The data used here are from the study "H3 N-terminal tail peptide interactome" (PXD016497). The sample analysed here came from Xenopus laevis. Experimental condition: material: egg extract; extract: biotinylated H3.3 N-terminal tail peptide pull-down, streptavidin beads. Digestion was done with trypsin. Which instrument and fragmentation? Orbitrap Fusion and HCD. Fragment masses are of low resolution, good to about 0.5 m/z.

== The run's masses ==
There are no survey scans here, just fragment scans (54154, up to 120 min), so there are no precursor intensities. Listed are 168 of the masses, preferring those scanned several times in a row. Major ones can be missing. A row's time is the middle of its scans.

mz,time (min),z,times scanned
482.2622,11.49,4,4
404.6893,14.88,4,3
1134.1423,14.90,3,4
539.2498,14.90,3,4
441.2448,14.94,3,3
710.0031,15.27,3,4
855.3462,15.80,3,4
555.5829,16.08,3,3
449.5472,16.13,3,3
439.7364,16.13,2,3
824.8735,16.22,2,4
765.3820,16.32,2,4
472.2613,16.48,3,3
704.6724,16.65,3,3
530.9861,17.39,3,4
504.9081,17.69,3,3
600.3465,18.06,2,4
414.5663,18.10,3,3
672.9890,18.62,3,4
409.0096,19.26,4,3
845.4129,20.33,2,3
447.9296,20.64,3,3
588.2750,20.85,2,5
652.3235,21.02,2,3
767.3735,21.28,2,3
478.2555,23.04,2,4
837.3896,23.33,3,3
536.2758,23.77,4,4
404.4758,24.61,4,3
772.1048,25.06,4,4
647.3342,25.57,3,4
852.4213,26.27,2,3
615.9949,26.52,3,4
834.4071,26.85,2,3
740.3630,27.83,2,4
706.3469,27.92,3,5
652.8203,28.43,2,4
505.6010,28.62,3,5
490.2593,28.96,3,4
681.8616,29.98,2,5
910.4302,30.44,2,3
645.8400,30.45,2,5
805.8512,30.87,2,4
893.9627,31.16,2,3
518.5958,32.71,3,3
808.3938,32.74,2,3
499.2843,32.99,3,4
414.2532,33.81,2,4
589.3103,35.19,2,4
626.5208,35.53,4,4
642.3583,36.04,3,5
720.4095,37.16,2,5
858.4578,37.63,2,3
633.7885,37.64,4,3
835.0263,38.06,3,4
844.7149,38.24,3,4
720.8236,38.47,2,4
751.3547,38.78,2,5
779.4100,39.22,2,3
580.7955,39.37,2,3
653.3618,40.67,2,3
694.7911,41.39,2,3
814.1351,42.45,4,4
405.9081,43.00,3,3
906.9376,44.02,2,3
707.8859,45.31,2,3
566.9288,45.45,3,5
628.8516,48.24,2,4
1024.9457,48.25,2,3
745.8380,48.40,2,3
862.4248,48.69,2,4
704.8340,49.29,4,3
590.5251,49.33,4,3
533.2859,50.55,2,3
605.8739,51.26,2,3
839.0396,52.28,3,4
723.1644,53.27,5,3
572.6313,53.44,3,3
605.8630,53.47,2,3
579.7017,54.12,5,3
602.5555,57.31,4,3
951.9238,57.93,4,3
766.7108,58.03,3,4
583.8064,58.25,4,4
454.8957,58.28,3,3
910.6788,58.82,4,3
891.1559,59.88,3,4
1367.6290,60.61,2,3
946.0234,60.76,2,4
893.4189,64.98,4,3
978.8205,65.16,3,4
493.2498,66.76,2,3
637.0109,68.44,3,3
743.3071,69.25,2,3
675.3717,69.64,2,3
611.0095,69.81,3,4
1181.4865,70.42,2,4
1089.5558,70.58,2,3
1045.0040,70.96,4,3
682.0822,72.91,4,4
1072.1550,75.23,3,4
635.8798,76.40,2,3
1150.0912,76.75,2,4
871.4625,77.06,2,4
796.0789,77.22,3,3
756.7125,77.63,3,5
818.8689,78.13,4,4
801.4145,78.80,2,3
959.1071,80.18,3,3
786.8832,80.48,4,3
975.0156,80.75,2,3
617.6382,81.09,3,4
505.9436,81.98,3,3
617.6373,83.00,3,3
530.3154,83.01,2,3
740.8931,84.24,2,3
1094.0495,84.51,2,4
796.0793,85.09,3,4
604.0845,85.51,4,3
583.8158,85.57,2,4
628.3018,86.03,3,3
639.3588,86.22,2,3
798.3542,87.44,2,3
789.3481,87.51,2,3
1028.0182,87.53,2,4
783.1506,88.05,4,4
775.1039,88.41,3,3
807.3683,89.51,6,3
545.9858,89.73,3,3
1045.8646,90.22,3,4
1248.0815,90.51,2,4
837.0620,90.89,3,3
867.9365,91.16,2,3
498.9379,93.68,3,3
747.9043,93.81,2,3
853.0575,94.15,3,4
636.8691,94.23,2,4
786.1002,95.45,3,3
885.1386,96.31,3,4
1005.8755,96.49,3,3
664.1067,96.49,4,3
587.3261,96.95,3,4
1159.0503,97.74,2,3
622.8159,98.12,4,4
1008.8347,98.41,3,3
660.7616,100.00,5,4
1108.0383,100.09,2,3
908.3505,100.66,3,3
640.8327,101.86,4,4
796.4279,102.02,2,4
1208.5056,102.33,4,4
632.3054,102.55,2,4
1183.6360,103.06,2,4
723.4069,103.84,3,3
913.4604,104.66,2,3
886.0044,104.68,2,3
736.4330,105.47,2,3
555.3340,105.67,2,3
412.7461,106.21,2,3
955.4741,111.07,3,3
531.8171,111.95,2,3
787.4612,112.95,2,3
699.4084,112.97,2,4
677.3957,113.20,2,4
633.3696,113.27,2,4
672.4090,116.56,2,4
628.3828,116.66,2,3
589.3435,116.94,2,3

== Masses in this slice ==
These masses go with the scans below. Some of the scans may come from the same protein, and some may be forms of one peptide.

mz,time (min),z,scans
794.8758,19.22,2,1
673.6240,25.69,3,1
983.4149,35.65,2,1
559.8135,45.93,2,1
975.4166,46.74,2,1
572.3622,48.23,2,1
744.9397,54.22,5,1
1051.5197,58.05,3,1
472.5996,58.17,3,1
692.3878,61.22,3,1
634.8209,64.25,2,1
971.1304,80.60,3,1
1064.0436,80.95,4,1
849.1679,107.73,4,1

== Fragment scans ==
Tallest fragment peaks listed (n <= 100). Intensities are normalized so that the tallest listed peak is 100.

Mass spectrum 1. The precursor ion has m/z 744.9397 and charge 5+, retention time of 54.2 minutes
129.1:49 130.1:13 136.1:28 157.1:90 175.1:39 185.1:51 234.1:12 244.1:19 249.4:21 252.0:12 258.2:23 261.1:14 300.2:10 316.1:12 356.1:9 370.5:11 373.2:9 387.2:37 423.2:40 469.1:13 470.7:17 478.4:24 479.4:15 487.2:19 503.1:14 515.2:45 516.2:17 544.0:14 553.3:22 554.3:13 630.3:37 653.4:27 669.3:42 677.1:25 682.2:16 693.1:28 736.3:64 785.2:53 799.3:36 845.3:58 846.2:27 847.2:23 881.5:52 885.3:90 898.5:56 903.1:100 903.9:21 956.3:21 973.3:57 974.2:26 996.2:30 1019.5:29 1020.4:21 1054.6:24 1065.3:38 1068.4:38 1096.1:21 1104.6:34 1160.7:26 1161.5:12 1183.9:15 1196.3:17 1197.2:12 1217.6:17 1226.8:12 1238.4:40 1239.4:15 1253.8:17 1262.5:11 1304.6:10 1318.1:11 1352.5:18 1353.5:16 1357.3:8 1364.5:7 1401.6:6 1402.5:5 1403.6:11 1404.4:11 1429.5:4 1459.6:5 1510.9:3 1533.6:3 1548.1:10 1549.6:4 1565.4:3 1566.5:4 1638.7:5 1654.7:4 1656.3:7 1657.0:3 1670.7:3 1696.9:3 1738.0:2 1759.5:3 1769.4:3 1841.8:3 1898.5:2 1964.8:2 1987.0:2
Peptide: LASEQHAEEEEDFAEERYGVPSMIQSQDKPDR, probability 0.99
Source protein: Aspartate--tRNA ligase, cytoplasmic (dars1.L, A0A8J0TR49)
Fragment annotation:
ion	m/z
a2 or y1-18	157.1
y19^3+	736.3
y7	845.3
y8	973.3
y20^3+	785.2
b2	185.1
y4	515.2
y17^3+	669.3
y7^2+	423.2
y1	175.1
y18^2+	1068.4
y5	630.3
y3	387.2
immonium Y	136.1
y7 13C	846.2
y8 13C	974.2
b20^2+	1160.7
y4^2+	258.2
y8-17	956.3
y8^2+	487.2
a3	244.1
y10	1217.6
y4 13C	516.2
y9^2+	544.0
y5^2+	316.1
b23^2+	1318.1
y11	1304.6
a4	373.2
y12	1401.6
y12 13C	1402.5
b25-18^2+	1429.5

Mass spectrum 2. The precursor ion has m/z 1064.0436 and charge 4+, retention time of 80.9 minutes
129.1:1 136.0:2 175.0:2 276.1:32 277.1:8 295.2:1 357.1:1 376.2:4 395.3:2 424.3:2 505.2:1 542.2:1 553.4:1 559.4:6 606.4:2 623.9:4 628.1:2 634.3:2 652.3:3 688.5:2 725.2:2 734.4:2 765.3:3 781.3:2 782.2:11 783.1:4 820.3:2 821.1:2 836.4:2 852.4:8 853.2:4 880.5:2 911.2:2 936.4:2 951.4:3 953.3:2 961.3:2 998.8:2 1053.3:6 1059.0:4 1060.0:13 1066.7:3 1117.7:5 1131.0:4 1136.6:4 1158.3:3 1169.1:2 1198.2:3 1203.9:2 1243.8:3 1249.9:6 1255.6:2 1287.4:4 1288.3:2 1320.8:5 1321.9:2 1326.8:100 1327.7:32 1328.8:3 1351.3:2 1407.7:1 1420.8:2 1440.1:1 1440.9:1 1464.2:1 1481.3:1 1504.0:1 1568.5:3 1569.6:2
Peptide: IYVISAAEPRLPLQLEDAVRPETEGEEEGRATVNQDTR at M+1, probability 0.90
Source protein: Aspartate--tRNA ligase, cytoplasmic (dars1.L, A0A8J0TR49)
Fragment annotation:
ion	m/z
b36^3+	1326.8
y2	276.1
y21^3+	782.2
y10	1117.7
b3	376.2
y11^2+	623.9
y24^2+	1351.3

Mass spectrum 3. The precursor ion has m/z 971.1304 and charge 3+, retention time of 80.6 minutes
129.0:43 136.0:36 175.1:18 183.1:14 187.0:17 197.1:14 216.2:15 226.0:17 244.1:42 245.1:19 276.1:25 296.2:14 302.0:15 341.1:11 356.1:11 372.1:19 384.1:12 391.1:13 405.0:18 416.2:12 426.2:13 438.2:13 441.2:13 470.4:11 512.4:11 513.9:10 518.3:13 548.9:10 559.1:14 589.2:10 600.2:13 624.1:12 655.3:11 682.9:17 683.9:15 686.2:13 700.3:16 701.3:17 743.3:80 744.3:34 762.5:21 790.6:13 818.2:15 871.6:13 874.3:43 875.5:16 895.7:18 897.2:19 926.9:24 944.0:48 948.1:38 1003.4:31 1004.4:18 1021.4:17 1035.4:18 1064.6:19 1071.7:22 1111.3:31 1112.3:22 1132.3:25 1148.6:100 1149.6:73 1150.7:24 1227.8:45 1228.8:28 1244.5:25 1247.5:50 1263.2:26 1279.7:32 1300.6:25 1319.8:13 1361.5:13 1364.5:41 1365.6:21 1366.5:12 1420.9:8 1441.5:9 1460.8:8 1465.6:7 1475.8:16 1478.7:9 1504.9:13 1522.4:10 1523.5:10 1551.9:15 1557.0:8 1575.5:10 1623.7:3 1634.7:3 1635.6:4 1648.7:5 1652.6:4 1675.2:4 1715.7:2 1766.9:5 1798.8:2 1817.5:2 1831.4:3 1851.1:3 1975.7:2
Peptide: ITETSKDNLFAGSADLDEEMPQIETR at M+1, probability 0.45 or ITETSKDNLFAGSADIDEEMPQIETR at M+1, probability 0.45
Source protein: Protein ECT2 (XELAEV_18029701mg, A0A974CSK9)
Fragment annotation, taking the likeliest candidate:
ion	m/z
y6	743.3
y10	1247.5
y7	874.3
b13	1364.5
y6 13C	744.3
y8	1003.4
y2	276.1
b23-18^2+	1244.5
b13 13C	1365.6
y6^2+	372.1
y1	175.1
y3	405.0
y8 13C	1004.4
b13^2+	682.9
a2	187.0
y12	1475.8
y7 13C	875.5
b2-18	197.1
y4	518.3

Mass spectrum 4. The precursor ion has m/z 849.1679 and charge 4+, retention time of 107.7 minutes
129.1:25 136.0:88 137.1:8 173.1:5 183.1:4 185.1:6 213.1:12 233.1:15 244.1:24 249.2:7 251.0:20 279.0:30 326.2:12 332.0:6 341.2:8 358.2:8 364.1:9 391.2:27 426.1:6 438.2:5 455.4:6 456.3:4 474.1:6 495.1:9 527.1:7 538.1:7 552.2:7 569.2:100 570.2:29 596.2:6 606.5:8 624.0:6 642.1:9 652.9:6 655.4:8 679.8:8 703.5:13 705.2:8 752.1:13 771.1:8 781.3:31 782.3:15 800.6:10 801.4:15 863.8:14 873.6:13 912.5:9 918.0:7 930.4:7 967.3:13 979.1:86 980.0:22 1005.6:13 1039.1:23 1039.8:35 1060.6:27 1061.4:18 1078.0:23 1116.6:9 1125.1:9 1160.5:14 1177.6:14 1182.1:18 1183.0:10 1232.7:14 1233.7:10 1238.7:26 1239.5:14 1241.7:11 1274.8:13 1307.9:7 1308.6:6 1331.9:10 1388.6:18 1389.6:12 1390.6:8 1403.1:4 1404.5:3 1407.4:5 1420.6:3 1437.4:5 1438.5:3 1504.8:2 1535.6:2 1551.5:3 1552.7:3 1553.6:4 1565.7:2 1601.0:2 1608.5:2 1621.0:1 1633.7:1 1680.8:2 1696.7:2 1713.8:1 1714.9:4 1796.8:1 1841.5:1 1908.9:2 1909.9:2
Peptide: YDTDFYILDKYPLAVRPFYTMPDPNNPK, probability 0.99
Source protein: a variant or close relative of Aspartate--tRNA ligase, cytoplasmic (dars1.L, A0A8J0TR49)
Fragment annotation:
ion	m/z
y5	569.2
immonium Y	136.0
y17^2+	979.1
y7	781.3
b2	279.0
y5 13C	570.2
y18^2+	1060.6
y7^2+	391.2
y21^2+	1238.7
y1-18	129.1
y2	244.1
y26^3+	1039.1
a2	251.0
y20^2+ or b19-18^2+	1182.1
y7 13C	782.3
b20-18^2+	1232.7
y22^3+	863.8
y24^3+	967.3
y25^3+	1005.6
b20^2+	1241.7
y8	912.5
y19^2+	1125.1
b5	642.1
b4	495.1
y3	358.2
y3-17	341.2
y16^2+	930.4
y5-17	552.2
b5-18	624.0
b11	1437.4
b11 13C	1438.5

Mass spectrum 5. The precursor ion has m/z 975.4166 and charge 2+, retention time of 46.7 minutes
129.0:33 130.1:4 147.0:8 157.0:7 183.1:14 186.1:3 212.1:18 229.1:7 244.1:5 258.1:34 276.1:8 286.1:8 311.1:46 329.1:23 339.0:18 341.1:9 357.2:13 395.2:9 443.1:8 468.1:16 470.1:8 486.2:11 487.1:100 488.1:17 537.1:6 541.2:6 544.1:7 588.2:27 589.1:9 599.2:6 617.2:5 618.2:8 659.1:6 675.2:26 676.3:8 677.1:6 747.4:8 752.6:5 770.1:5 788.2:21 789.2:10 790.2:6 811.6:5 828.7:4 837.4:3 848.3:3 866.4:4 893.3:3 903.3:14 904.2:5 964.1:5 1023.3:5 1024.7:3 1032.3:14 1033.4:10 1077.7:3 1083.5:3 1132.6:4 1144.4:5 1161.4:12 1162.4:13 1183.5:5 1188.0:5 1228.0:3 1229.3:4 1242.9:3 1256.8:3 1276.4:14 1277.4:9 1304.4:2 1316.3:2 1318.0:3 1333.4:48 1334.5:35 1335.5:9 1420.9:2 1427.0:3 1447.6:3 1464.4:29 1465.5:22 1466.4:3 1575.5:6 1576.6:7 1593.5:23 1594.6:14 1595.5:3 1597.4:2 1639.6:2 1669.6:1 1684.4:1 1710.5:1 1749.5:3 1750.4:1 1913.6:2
Peptide: EAGVEMGDEEDLSTPNEK, probability 0.99
Source protein: Aspartate--tRNA ligase, cytoplasmic (dars1.L, A0A8J0TR49)
Fragment annotation:
ion	m/z
y4	487.1
y12	1333.4
y12 13C	1334.5
b3	258.1
y1-18	129.0
y13	1464.4
y5	588.2
y6	675.2
a4	329.1
y14	1593.5
y13 13C	1465.5
y7	788.2
b4-18	339.0
y4 13C	488.1
b5-18	468.1
y9	1032.3
b2-18	183.1
y8	903.3
y11	1276.4
y14 13C	1594.6
b4	357.2
b11	1162.4
y10	1161.4
b5	486.2
y9 13C	1033.4
y11 13C	1277.4
y2	276.1
y4-17	470.1
y6 13C	676.3
y1	147.0
y14-17	1576.6
y14-18	1575.5
b6-18	599.2
y8 13C	904.2
b6	617.2
y16	1749.5
y16 13C	1750.4

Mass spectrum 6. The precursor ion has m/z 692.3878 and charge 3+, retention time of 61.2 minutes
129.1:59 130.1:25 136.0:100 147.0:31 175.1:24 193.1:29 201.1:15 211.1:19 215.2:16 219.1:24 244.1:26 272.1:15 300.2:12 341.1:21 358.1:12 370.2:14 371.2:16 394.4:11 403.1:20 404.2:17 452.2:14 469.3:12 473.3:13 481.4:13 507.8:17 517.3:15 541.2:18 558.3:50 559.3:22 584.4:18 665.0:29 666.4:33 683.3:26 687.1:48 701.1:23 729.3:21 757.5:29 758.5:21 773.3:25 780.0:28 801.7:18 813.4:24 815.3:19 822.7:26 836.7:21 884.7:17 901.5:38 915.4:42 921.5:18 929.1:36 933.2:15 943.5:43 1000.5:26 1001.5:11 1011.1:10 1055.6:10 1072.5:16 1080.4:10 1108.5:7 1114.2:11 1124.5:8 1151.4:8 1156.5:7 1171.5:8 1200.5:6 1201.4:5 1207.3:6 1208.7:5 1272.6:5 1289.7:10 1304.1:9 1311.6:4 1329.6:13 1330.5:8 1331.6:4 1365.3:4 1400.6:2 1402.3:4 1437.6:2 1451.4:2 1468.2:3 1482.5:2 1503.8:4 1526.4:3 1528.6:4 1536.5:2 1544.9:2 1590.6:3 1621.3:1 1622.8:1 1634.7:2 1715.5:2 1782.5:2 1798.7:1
Peptide: FAANITKESIVDVEGVVRK, probability 0.99
Source protein: Aspartate--tRNA ligase, cytoplasmic (dars1.L, A0A8J0TR49)
Fragment annotation:
ion	m/z
y1-18	129.1
y5	558.3
y8	901.5
y17^2+	929.1
y1	147.0
y14^2+	780.0
y9	1000.5
b2	219.1
y5 13C	559.3
b7-17 or y13^2+	729.3
y15^2+	836.7
y5-17	541.2
y16-18^2+	884.7
b5	517.3
b2-18	201.1
b3-18	272.1
y12	1329.6
y9 13C	1001.5
b12	1289.7
y12 13C	1330.5
b11-18	1156.5
y11	1200.5
b12-17	1272.6
y11 13C	1201.4
y12-18	1311.6

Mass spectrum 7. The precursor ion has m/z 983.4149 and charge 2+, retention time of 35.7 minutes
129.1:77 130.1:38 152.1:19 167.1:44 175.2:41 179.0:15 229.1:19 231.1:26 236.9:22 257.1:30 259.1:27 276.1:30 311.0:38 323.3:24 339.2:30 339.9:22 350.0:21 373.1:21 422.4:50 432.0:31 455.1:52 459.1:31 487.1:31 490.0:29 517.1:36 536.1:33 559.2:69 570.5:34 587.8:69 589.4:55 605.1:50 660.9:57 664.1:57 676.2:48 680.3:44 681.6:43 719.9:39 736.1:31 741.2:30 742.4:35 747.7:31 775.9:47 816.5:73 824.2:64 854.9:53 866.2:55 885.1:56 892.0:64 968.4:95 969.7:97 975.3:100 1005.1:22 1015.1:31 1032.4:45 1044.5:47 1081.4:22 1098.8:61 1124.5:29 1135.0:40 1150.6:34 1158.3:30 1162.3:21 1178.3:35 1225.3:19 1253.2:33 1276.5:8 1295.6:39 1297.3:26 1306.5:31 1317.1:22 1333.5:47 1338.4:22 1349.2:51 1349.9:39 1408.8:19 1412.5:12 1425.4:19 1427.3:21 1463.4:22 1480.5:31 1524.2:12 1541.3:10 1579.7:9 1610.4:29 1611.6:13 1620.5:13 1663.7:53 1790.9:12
Compared with scan 5, the neutral mass is about 16.00 Da heavier. Shared peaks include that scan's y2, y4, y9, y11 and y12. Moved by the same mass: scan 5's b11 to 1178.3, y13 to 1480.5.
Peptide: EAGVEM[+15.9949]GDEEDLSTPNEK, probability 0.99
Source protein: Aspartate--tRNA ligase, cytoplasmic (dars1.L, A0A8J0TR49)
Fragment annotation:
ion	m/z
y1-18	129.1
y15^2+	854.9
y12	1333.5
y9	1032.4
b11	1178.3
y4	487.1
y13	1480.5
y2	276.1
y13^2+	741.2
b4-18	339.2
y2-17	259.1
y3-17	373.1
y11	1276.5

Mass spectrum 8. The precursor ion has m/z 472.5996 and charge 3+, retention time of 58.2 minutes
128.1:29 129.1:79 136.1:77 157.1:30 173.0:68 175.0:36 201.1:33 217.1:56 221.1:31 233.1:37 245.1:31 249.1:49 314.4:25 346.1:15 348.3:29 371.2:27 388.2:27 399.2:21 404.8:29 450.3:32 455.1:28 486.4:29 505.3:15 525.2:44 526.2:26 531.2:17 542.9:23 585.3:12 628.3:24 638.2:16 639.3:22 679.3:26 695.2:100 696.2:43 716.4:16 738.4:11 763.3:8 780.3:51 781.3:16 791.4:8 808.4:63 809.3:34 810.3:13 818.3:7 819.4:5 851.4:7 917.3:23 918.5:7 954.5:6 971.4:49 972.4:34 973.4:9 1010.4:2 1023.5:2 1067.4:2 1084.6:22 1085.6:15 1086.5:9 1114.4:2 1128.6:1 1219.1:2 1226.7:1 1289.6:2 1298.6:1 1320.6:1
Peptide: VTMLYLGLHNVR, probability 0.99
Source protein: Aspartate--tRNA ligase, cytoplasmic (dars1.L, A0A8J0TR49)
Fragment annotation:
ion	m/z
y6	695.2
immonium Y	136.1
a2	173.0
y7	808.4
y8	971.4
y4	525.2
y6 13C	696.2
y1	175.0
y8 13C	972.4
y7 13C	809.3
b2	201.1
y1-18	157.1
y7^2+	404.8
y8^2+	486.4
y6^2+	348.3
y3-17	371.2
y3	388.2
y9^2+	542.9
y9	1084.6
y5	638.2
y9 13C	1085.6
y7-17	791.4
y8-17	954.5
y9-17	1067.4

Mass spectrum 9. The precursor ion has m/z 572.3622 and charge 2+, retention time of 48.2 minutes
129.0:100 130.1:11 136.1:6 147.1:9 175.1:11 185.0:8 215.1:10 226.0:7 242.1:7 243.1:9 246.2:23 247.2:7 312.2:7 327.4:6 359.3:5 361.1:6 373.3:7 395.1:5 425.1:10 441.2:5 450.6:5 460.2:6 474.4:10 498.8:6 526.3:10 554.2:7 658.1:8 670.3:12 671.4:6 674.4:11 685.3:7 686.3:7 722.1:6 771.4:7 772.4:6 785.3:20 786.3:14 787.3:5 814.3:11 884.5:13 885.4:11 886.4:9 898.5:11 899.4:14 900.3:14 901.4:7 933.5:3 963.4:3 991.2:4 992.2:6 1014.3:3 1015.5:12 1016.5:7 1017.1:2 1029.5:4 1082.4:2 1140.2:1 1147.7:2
Peptide: KMITPTIIKV, probability 0.99
Source protein: Guanidinoacetate N-methyltransferase B (gamt-b, Q5HZ68)
Fragment annotation:
ion	m/z
y2	246.2
b7	785.3
y8	884.5
y9	1015.5
y6	670.3
b8	898.5
b4	474.4
b2-17	243.1
y7	771.4
b3	373.3
y9 13C	1016.5
b2-18	242.1
b5-17	554.2
y6 13C	671.4
y3	359.3

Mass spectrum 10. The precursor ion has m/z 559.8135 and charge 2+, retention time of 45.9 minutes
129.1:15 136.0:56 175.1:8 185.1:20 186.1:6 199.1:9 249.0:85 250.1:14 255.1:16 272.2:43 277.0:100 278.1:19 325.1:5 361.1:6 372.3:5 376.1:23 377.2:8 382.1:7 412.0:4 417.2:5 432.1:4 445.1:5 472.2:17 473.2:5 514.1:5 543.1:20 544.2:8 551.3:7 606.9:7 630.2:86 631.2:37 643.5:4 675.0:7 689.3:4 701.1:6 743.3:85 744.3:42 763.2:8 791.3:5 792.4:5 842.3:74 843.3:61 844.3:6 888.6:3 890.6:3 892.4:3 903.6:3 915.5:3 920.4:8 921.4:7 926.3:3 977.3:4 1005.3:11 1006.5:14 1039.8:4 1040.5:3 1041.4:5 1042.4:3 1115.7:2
Peptide: IYVISAAEPR, probability 0.99
Source protein: Aspartate--tRNA ligase, cytoplasmic (dars1.L, A0A8J0TR49)
Fragment annotation:
ion	m/z
b2	277.0
y6	630.2
y7	743.3
a2	249.0
y8	842.3
immonium Y	136.0
y2 or y5^2+	272.2
y7 13C	744.3
y6 13C	631.2
b3	376.1
y5	543.1
y4	472.2
y9	1005.3
y5 13C	544.2
y1	175.1
b3 13C	377.2
y4 13C	473.2

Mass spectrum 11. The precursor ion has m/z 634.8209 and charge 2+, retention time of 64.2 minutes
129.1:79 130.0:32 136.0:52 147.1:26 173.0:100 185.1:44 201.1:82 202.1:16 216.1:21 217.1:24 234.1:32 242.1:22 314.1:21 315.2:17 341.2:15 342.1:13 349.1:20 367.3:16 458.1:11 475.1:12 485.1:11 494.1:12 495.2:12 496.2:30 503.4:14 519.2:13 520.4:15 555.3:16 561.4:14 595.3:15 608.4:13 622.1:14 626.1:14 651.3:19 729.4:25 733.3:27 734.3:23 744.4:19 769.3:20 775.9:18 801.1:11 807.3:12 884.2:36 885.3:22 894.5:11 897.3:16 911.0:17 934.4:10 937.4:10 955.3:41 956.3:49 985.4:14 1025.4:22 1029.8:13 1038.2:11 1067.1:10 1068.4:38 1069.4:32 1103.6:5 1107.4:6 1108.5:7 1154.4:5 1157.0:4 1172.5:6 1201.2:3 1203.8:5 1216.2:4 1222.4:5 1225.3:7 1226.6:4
Peptide: SLLADSSVFDSK, probability 0.99
Source protein: Protein ECT2 (XELAEV_18029701mg, A0A974CSK9)
Fragment annotation:
ion	m/z
a2	173.0
b2	201.1
y1-18	129.1
y9	955.3
y10	1068.4
y8	884.2
y2	234.1
y10 13C	1069.4
y4	496.2
y1	147.1
y2-17	217.1
y8 13C	885.3
b3	314.1
y2-18	216.1
y7	769.3
y3	349.1
b4-18	367.3
y5	595.3

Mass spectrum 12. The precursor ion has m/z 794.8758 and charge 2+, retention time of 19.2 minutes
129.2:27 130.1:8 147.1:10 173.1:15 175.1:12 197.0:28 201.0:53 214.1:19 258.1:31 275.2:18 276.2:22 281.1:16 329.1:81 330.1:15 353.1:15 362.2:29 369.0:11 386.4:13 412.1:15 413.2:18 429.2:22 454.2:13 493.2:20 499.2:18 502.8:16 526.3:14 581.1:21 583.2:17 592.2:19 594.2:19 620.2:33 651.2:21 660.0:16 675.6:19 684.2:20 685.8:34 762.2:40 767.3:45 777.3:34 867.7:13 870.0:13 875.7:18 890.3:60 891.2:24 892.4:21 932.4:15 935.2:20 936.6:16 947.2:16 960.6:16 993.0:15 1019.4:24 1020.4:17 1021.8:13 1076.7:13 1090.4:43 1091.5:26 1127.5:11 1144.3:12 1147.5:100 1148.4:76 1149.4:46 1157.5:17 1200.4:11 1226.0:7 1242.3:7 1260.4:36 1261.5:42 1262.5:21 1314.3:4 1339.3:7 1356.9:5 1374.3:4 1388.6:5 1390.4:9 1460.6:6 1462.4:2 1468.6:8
Peptide: AEQLGAEGNVEESQK, probability 0.99
Source protein: LUC7-like 2 pre-mRNA splicing factor S homeolog isoform X1 (luc7l2.S, A0A8J0V4L9)
Fragment annotation:
ion	m/z
y11	1147.5
b3	329.1
y11 13C	1148.4
y8	890.3
b2	201.0
y10	1090.4
y12	1260.4
y13-18^2+	685.8
y5	620.2
y2-17	258.1
y3	362.2
y10 13C	1091.5
y9	1019.4
y8 13C	891.2
b5	499.2
y2	275.2
y9 13C	1020.4
a2	173.1
y1	147.1
y13	1388.6

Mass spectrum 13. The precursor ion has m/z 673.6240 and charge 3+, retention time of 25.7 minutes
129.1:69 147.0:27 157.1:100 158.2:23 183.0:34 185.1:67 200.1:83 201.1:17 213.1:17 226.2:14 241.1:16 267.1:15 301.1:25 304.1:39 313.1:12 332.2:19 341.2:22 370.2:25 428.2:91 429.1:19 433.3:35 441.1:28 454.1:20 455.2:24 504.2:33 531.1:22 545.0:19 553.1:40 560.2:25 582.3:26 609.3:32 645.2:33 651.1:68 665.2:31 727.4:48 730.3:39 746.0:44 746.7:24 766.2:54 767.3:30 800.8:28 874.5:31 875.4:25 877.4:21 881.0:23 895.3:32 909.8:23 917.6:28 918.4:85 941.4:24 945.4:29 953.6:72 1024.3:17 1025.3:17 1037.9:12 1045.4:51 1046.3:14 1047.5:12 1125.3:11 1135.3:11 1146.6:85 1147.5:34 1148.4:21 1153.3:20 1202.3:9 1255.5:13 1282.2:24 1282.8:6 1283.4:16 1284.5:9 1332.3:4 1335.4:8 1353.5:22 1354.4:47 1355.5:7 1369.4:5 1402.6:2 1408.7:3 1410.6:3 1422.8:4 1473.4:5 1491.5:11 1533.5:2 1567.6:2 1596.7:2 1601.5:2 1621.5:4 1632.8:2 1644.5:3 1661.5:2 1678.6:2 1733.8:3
Peptide: LASEQHAEEEEDFAEER, probability 0.99
Source protein: Aspartate--tRNA ligase, cytoplasmic (dars1.L, A0A8J0TR49)
Fragment annotation:
ion	m/z
a2 or y1-18	157.1
y16^2+	953.6
y5	651.1
b2	185.1
y6	766.2
y12^2+	746.0
y2	304.1
y3	433.3
y4	504.2
y7	895.3
y14^2+	874.5
y6 13C	767.3
y15^2+	917.6
y13-18^2+	800.8
y11	1353.5
y7-18	877.4
y9	1153.3
y8	1024.3
y12-17	1473.4

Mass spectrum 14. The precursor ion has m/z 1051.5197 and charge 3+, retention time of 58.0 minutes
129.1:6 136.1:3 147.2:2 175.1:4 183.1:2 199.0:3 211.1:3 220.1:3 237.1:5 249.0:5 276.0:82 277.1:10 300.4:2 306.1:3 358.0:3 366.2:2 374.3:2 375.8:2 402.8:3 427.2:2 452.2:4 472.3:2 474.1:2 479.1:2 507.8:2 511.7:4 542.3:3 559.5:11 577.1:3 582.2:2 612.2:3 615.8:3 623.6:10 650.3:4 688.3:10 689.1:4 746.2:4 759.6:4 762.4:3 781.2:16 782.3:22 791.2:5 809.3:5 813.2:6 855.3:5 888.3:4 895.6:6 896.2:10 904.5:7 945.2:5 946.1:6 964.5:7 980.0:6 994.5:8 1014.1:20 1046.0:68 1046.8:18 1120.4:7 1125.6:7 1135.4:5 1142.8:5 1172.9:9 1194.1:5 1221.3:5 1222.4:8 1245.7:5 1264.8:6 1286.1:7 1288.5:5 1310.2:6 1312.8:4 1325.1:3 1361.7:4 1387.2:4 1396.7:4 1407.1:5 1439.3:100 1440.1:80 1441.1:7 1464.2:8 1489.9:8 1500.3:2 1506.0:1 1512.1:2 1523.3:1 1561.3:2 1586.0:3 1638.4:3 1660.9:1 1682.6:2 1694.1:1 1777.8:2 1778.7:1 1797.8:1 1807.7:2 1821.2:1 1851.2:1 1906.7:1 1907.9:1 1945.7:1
Peptide: LPLQLEDAVRPETEGEEEGRATVNQDTR, probability 0.99
Source protein: Aspartate--tRNA ligase, cytoplasmic (dars1.L, A0A8J0TR49)
Fragment annotation:
ion	m/z
b26^2+	1439.3
y2	276.0
parent-18^3+	1046.0
y21^3+	782.3
y27^3+	1014.1
y14^2+	781.2
y10^2+ or b10-18^2+	559.5
y11^2+	623.6
y12^2+	688.3
y16^2+	896.2
y21^2+	1172.9
b27^2+	1489.9
y8	904.5
b7	809.3
b4	452.2
b12	1361.7
y1	175.1
b2	211.1
b3-18	306.1

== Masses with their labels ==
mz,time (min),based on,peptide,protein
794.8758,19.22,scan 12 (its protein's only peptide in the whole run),AEQLGAEGNVEESQK,luc7l2.S (rests on one peptide)
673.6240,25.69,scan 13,LASEQHAEEEEDFAEER,dars1.L
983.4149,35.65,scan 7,EAGVEM[+15.9949]GDEEDLSTPNEK,dars1.L
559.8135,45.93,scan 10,IYVISAAEPR,dars1.L
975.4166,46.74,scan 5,EAGVEMGDEEDLSTPNEK,dars1.L
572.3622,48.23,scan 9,KMITPTIIKV,gamt-b
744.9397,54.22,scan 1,LASEQHAEEEEDFAEERYGVPSMIQSQDKPDR,dars1.L
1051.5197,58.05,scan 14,LPLQLEDAVRPETEGEEEGRATVNQDTR,dars1.L
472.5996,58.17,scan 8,VTMLYLGLHNVR,dars1.L
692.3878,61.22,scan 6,FAANITKESIVDVEGVVRK,dars1.L
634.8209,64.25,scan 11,SLLADSSVFDSK,Protein ECT2 (A0A974CSK9)
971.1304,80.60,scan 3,ITETSKDNLFAGSADLDEEMPQIETR at M+1 (I or L uncertain),Protein ECT2 (A0A974CSK9)
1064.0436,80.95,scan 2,IYVISAAEPRLPLQLEDAVRPETEGEEEGRATVNQDTR at M+1,dars1.L
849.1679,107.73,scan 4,YDTDFYILDKYPLAVRPFYTMPDPNNPK,a variant or close relative of dars1.L

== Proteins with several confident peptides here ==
- Scans 1, 2, 4, 5, 6, 7, 8, 10, 13 and 14: 9 peptides of Aspartate--tRNA ligase, cytoplasmic (dars1.L, A0A8J0TR49) or of its close relatives.
- Scans 3 and 11: 2 peptides of Protein ECT2 (XELAEV_18029701mg, A0A974CSK9). These scans cover residues 15-52 of its 987 residues.